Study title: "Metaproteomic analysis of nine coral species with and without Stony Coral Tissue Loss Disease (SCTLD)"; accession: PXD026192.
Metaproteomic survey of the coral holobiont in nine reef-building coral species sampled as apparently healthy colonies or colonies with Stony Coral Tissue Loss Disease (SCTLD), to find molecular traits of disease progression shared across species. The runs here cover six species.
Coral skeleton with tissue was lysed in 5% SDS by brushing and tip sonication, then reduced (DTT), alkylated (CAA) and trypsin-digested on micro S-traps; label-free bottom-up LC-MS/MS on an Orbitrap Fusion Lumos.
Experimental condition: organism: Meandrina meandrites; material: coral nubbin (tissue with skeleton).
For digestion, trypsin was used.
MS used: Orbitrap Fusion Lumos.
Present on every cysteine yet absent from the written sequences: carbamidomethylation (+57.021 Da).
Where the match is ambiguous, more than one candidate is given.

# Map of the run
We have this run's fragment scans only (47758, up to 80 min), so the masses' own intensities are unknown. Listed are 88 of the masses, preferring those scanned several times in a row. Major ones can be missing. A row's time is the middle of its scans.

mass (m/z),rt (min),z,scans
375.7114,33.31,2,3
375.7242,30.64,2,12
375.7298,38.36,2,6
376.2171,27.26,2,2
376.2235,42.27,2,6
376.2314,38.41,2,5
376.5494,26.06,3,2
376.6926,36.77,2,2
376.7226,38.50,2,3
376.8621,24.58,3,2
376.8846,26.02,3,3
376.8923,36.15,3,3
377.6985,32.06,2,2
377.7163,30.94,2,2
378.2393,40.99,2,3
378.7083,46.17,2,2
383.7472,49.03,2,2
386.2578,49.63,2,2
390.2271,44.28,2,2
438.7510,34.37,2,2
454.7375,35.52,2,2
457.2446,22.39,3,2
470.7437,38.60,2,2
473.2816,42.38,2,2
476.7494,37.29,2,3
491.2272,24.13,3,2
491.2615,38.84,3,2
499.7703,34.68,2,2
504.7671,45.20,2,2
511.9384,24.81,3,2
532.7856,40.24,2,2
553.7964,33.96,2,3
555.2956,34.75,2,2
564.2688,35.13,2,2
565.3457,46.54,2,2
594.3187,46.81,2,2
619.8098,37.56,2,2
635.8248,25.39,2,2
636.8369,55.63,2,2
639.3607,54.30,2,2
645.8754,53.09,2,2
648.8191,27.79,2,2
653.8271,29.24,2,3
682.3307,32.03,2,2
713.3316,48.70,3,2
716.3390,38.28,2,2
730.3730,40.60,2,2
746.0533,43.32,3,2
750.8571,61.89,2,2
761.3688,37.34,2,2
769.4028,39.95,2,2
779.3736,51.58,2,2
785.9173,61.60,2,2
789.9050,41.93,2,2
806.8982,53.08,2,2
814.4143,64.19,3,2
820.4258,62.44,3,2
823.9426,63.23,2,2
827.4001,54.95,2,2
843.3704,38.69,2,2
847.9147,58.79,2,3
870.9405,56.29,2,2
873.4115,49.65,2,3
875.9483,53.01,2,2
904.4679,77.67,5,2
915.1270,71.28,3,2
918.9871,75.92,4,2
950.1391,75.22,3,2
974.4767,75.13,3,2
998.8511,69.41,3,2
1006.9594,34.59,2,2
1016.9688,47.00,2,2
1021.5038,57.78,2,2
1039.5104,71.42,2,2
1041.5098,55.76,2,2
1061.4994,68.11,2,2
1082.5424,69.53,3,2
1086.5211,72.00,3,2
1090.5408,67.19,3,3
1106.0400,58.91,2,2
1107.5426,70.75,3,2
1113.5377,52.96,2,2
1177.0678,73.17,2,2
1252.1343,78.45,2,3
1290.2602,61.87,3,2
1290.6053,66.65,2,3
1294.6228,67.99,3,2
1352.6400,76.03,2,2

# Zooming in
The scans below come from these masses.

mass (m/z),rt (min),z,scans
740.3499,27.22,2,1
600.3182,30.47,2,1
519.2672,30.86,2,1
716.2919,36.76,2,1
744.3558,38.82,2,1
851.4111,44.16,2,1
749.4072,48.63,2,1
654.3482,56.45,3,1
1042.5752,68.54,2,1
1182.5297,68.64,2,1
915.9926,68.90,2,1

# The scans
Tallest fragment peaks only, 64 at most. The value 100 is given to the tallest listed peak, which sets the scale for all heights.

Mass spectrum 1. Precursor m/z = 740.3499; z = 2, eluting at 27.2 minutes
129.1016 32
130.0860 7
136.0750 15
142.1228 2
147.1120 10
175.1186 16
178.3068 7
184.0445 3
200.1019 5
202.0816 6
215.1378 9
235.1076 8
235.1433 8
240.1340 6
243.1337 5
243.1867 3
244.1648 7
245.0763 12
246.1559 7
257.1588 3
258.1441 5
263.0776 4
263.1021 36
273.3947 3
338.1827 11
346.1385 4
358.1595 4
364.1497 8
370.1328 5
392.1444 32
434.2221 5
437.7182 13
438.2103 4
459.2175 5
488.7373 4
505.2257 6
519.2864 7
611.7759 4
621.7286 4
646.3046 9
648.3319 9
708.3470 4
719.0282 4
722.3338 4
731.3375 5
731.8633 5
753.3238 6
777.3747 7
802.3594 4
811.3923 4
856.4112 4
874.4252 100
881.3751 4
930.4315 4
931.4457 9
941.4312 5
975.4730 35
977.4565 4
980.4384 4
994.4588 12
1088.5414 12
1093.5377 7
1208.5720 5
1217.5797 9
Ions assigned: 175.1186 y1 | 215.1378 int. LT | 235.1076 a2 | 240.1340 int. KE-H2O | 243.1337 int. EL | 245.0763 int. DE | 258.1441 int. KE | 263.1021 b2 | 358.1595 int. DEL | 364.1497 a3 | 392.1444 b3 | 437.7182 y7^2+ | 505.2257 b4 | 519.2864 y4 | 648.3319 y5 | 731.3375 parent-H2O^2+ | 777.3747 y6 | 856.4112 y7-H2O | 874.4252 y7 | 975.4730 y8 | 1088.5414 y9 | 1217.5797 y10
Peptide: FDELTPEESKER
Confidence: 99%
Alternative assignments: none in contention

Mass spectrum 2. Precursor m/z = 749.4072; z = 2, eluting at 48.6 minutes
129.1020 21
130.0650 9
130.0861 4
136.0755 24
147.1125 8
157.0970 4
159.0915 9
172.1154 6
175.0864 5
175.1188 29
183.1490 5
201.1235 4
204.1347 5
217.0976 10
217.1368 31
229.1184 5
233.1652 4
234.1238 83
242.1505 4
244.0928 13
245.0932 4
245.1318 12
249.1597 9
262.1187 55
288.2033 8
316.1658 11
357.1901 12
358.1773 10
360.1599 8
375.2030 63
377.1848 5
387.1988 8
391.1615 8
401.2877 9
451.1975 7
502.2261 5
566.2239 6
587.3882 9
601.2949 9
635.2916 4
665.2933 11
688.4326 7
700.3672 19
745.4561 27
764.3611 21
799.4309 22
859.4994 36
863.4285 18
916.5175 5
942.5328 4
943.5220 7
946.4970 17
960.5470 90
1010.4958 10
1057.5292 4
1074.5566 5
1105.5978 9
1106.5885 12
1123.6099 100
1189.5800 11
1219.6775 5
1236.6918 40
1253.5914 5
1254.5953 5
Ions assigned: 136.0755 imm. Y | 175.1188 y1 | 234.1238 a2 | 245.0932 b2-NH3 | 262.1187 b2 | 288.2033 y2 | 357.1901 b3-H2O | 358.1773 b3-NH3 | 375.2030 b3 | 401.2877 y3 | 587.3882 y5 | 688.4326 y6 | 745.4561 y7 | 859.4994 y8 | 942.5328 y9-H2O | 943.5220 y9-NH3 | 960.5470 y9 | 1105.5978 y10-H2O | 1106.5885 y10-NH3 | 1123.6099 y10 | 1219.6775 y11-NH3 | 1236.6918 y11
Peptide: NFLYTNGTSVIIR
Confidence: 99%
Alternative assignments: none in contention

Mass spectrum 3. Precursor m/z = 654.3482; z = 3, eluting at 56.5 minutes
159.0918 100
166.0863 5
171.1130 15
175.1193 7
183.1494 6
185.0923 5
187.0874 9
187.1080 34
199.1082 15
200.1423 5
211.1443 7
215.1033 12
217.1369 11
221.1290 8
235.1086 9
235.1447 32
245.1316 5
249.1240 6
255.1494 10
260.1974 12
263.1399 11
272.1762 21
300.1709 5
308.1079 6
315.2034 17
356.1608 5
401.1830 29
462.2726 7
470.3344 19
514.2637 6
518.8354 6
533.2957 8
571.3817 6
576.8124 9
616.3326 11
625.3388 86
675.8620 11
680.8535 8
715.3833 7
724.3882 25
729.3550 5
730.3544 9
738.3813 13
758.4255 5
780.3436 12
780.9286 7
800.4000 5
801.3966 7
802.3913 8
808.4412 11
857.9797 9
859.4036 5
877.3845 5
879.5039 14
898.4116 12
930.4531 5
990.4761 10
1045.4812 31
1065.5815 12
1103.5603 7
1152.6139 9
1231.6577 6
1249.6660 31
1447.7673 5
Ions assigned: 159.0918 imm. W | 171.1130 int. PT-CO | 183.1494 int. LP-CO | 185.0923 int. PS | 187.1080 a2 | 199.1082 int. PT | 211.1443 int. LP | 215.1033 b2 | 260.1974 y2 | 272.1762 int. WL-CO | 300.1709 int. WL | 401.1830 b3 | 470.3344 y4 | 514.2637 b4 | 533.2957 y9^2+ | 571.3817 y5 | 576.8124 y10^2+ | 616.3326 y11-H2O^2+ | 625.3388 y11^2+ | 675.8620 y12^2+ | 715.3833 y13-H2O^2+ | 724.3882 y13^2+ | 780.9286 y14^2+ | 879.5039 y8 | 1065.5815 y9 | 1152.6139 y10 | 1231.6577 y11-H2O | 1249.6660 y11 | 1447.7673 y13
Peptide: DVWLPTPSWGNHTPILK
Confidence: 99%
Alternative assignments: none in contention

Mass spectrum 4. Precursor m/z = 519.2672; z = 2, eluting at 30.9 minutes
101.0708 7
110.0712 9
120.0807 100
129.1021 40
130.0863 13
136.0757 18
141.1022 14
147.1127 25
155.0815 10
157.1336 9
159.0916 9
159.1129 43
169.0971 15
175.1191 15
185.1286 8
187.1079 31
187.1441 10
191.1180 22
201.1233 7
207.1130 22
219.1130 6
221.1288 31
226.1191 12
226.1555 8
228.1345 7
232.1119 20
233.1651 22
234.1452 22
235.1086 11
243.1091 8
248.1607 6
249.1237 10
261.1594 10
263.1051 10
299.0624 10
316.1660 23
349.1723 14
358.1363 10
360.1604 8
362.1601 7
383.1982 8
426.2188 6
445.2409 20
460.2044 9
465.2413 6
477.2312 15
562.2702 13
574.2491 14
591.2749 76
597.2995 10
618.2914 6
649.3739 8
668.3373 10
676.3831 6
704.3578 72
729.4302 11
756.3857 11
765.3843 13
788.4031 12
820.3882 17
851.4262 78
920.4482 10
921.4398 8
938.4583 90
Ions assigned: 101.0708 imm. Q | 120.0807 imm. F | 129.1021 y1-H2O | 130.0863 y1-NH3 | 147.1127 y1 | 187.1079 y2-NH3 | 221.1288 a2 | 249.1237 b2 | 360.1604 b3-NH3 | 574.2491 b5-NH3 | 591.2749 b5 | 704.3578 b6 | 788.4031 y7
Peptide: TFQVDIEGK isolated at M+1
Confidence: 40%
Alternative assignments: VSCMERKK 10%
More than one peptide fits the precursor and some of the fragments.

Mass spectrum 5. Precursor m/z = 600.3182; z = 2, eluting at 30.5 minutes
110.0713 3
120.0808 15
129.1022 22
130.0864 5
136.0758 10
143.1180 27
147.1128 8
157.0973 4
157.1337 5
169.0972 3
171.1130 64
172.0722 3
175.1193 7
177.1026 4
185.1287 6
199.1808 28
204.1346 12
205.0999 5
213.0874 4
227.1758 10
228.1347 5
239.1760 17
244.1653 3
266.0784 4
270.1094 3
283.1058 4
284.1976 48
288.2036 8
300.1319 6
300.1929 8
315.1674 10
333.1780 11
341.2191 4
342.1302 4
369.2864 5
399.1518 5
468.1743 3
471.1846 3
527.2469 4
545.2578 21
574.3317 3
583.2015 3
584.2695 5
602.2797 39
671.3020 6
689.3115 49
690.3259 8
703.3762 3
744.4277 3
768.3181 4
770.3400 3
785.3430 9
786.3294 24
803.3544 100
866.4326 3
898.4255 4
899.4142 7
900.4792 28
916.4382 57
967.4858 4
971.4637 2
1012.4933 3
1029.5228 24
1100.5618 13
Ions assigned: 129.1022 y1-H2O | 130.0864 y1-NH3 | 143.1180 a2 | 147.1128 y1 | 157.1337 int. AL-CO | 171.1130 b2 | 185.1287 int. AL | 199.1808 int. LI-CO | 204.1346 y2 | 213.0874 int. PD | 227.1758 int. LI | 228.1347 int. IN | 270.1094 int. GPD | 284.1976 b3 | 315.1674 y3-H2O | 333.1780 y3 | 341.2191 int. LIN | 342.1302 int. PDE | 399.1518 int. GPDE | 527.2469 y5-H2O | 545.2578 y5 | 584.2695 y6-H2O | 602.2797 y6 | 671.3020 y7-H2O | 689.3115 y7 | 785.3430 y8-H2O | 786.3294 y8-NH3 | 803.3544 y8 | 898.4255 y9-H2O | 899.4142 y9-NH3 | 916.4382 y9 | 1012.4933 y10-NH3 | 1029.5228 y10 | 1100.5618 y11
Peptide: VALINSGPDEGK
Confidence: 99%
Alternative assignments: none in contention

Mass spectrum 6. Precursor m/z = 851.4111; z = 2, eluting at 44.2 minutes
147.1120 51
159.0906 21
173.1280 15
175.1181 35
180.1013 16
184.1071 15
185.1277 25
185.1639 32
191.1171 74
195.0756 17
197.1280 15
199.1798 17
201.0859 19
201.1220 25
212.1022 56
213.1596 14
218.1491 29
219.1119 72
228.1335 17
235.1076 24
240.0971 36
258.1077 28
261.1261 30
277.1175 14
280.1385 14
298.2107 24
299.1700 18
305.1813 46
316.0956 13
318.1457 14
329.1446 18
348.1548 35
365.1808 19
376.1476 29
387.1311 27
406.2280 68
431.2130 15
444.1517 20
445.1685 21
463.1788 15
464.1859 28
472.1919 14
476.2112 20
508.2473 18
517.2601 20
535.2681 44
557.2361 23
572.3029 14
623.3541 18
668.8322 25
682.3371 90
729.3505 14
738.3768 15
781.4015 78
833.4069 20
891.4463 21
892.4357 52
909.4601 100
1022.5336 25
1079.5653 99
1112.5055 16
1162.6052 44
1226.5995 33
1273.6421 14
Ions assigned: 147.1120 y1 | 191.1171 a2 | 201.0859 int. AE | 201.1220 y2-NH3 | 218.1491 y2 | 219.1119 b2 | 228.1335 int. QV | 240.0971 int. EQ-H2O | 258.1077 int. EQ | 277.1175 int. FE | 299.1700 int. GIQ | 305.1813 y3 | 318.1457 int. M(ox)GI | 329.1446 int. AEQ | 348.1548 b3 | 406.2280 y4 | 476.2112 b4 | 517.2601 y5-H2O | 535.2681 y5 | 668.8322 y12-H2O^2+ | 682.3371 y6 | 729.3505 b7-CH4SO | 781.4015 y7 | 891.4463 y8-H2O | 892.4357 y8-NH3 | 909.4601 y8 | 1022.5336 y9 | 1079.5653 y10 | 1162.6052 y11-CH4SO | 1226.5995 y11
Peptide: FAEQM(ox)GIQVFETSAK
Confidence: 99%
Alternative assignments: none in contention

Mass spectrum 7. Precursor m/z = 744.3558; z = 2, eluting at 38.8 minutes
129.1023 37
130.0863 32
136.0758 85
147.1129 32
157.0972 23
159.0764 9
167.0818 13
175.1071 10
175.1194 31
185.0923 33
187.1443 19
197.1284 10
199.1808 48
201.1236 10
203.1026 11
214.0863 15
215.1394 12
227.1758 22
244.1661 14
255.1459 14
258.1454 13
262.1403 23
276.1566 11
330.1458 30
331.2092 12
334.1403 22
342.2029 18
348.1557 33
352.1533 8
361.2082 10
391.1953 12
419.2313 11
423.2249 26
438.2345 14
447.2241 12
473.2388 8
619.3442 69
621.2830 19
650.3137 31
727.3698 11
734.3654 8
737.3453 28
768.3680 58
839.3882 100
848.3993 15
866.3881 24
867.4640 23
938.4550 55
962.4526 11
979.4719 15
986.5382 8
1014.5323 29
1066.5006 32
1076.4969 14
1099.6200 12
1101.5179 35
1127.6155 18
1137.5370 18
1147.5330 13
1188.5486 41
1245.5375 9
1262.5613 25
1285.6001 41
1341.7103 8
Ions assigned: no ion series assigned
Peptide: no confident match

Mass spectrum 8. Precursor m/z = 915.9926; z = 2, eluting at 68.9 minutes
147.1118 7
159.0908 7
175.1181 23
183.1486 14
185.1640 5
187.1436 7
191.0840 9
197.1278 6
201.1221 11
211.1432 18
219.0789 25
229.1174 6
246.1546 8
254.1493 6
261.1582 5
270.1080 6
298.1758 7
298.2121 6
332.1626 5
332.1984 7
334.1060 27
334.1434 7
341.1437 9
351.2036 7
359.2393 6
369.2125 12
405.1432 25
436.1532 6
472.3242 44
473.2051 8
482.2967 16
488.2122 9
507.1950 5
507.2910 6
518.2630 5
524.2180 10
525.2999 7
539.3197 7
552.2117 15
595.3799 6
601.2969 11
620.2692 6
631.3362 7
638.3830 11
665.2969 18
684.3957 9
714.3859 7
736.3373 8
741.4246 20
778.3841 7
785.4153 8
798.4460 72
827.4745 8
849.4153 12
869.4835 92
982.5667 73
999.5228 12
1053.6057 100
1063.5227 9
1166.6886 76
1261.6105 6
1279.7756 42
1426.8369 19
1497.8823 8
Ions assigned: 175.1181 y1 | 191.0840 a2 | 201.1221 int. DL-CO | 219.0789 b2 | 229.1174 int. DL | 246.1546 y2 | 261.1582 int. FL | 270.1080 b3-CH4SO | 298.2121 int. LLA | 332.1984 int. AFL | 334.1060 b3 | 341.1437 b4-CH4SO | 359.2393 y3 | 405.1432 b4 | 472.3242 y4 | 488.2122 b5-CH4SO | 524.2180 a5 | 552.2117 b5 | 601.2969 b6-CH4SO | 665.2969 b6 | 684.3957 y6 | 714.3859 b7-CH4SO | 741.4246 y7 | 778.3841 b7 | 785.4153 b8-CH4SO | 798.4460 y8 | 849.4153 b8 | 869.4835 y9 | 982.5667 y10 | 1053.6057 y11 | 1166.6886 y12 | 1279.7756 y13 | 1426.8369 y14 | 1497.8823 y15
Peptide: M(ox)ADAFLLAIAGGPDLLAR
Confidence: 99%
Alternative assignments: none in contention

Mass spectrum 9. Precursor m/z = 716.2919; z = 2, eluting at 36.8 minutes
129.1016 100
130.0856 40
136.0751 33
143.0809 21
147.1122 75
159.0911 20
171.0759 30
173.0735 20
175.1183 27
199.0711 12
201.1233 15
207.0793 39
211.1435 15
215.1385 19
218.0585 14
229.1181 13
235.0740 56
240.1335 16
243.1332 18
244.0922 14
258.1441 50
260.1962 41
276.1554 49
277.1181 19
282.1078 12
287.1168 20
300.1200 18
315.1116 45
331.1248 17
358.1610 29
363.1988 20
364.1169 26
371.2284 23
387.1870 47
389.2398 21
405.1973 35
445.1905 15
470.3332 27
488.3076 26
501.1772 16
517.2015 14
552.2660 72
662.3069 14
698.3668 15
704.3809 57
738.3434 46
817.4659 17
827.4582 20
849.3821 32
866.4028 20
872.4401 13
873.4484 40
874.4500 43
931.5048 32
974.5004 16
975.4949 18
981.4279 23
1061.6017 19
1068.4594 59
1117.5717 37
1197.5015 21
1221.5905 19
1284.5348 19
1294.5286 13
Ions assigned: 129.1016 y1-H2O | 130.0856 y1-NH3 | 147.1122 y1 | 159.0911 imm. W | 171.0759 b2-CH4SO | 207.0793 a2 | 235.0740 b2 | 258.1441 y2-H2O | 276.1554 y2 | 300.1200 b3-CH4SO | 331.1248 int. SDQ | 364.1169 b3 | 387.1870 y3-H2O | 405.1973 y3 | 517.2015 int. SDQW | 552.2660 y4 | 738.3434 y5 | 849.3821 y6-NH3 | 866.4028 y6 | 981.4279 y7 | 1068.4594 y8 | 1197.5015 y9 | 1284.5348 y10
Peptide: M(ox)SESDQWFEEK
Confidence: 99%
Alternative assignments: none in contention
Further peaks fit a co-eluting peptide: IEDVTPIPSDSTR, 2+, precursor 715.36. Ions: 175.1183 y1 | 243.1332 b2 | 358.1610 b3 | 363.1988 y3 | 662.3069 y6 | 872.4401 y8

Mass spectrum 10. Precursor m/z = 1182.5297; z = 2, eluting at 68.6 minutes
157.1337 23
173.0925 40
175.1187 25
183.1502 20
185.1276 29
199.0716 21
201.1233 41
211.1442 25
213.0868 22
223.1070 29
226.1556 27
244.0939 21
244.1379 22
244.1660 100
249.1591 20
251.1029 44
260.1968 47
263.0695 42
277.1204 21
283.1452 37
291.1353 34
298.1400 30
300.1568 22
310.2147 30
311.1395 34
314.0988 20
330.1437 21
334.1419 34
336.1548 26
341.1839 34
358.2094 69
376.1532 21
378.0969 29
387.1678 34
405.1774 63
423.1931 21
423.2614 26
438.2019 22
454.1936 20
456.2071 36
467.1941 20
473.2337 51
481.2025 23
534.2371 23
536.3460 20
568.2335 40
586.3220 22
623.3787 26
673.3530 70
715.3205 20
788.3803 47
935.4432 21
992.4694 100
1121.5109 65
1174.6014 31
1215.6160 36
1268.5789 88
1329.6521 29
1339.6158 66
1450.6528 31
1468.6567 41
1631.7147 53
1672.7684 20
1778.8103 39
Ions assigned: 173.0925 b2 | 201.1233 int. SI | 223.1070 int. YS-CO | 226.1556 y2-H2O | 244.1660 y2 | 251.1029 int. YS | 277.1204 int. FE | 283.1452 int. YF-CO | 311.1395 int. YF | 334.1419 int. FEG | 336.1548 b3 | 341.1839 y3-NH3 | 358.2094 y3 | 405.1774 b4-H2O | 423.1931 b4 | 456.2071 y4-NH3 | 473.2337 y4 | 586.3220 y5 | 673.3530 y6 | 788.3803 y7 | 935.4432 y8 | 992.4694 y9 | 1121.5109 y10 | 1268.5789 y11 | 1339.6158 y12 | 1450.6528 y13-H2O | 1468.6567 y13 | 1631.7147 y14 | 1778.8103 y15
Peptide: TAYSYFYEAFEGFDSIDNPK
Confidence: 90%
Alternative assignments: none in contention

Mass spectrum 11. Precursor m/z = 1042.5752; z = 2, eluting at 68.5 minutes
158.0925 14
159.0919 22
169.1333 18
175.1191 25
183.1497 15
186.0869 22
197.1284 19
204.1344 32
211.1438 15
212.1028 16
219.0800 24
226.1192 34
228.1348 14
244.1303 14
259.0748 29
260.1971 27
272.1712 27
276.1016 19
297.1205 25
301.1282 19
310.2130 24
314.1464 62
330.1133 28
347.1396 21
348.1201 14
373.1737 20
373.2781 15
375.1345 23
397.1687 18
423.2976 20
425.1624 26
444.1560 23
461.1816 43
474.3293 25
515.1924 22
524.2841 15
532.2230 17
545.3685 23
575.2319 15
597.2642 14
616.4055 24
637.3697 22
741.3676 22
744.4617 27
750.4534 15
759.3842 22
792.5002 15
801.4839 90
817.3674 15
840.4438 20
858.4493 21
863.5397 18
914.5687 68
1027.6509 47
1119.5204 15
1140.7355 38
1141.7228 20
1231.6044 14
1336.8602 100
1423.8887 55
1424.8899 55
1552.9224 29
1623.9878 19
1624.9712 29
Ions assigned: 158.0925 a2 | 169.1333 int. PV-CO | 186.0869 b2 | 197.1284 int. PV | 219.0800 int. M(ox)A | 226.1192 int. AAT-H2O | 228.1348 int. LGG | 244.1303 int. AAT | 260.1971 y2 | 276.1016 int. QM(ox) | 297.1205 b3-NH3 | 310.2130 int. PVL | 314.1464 b3 | 330.1133 int. M(ox)AE-H2O | 347.1396 int. AQM(ox) | 348.1201 int. M(ox)AE | 373.2781 y3 | 423.2976 int. PVLL | 444.1560 b4-NH3 | 461.1816 b4 | 474.3293 y4 | 515.1924 b5-NH3 | 532.2230 b5 | 545.3685 y5 | 597.2642 b6-CH4SO | 616.4055 y6 | 744.4617 y8 | 801.4839 y9 | 914.5687 y10 | 1027.6509 y11 | 1140.7355 y12 | 1336.8602 y14 | 1423.8887 y15 | 1424.8899 y15 isotope | 1552.9224 y16
Peptide: NAQM(ox)AESPVLLLGGAAATLLK
Confidence: 99%
Alternative assignments: none in contention

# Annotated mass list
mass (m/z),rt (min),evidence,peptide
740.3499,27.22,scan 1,FDELTPEESKER
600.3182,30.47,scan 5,VALINSGPDEGK
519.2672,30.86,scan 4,TFQVDIEGK isolated at M+1 (only a guess)
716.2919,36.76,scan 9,M(ox)SESDQWFEEK
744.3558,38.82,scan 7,unknown
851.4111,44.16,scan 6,FAEQM(ox)GIQVFETSAK
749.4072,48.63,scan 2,NFLYTNGTSVIIR
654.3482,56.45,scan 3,DVWLPTPSWGNHTPILK
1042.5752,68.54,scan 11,NAQM(ox)AESPVLLLGGAAATLLK
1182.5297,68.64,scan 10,TAYSYFYEAFEGFDSIDNPK
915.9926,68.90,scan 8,M(ox)ADAFLLAIAGGPDLLAR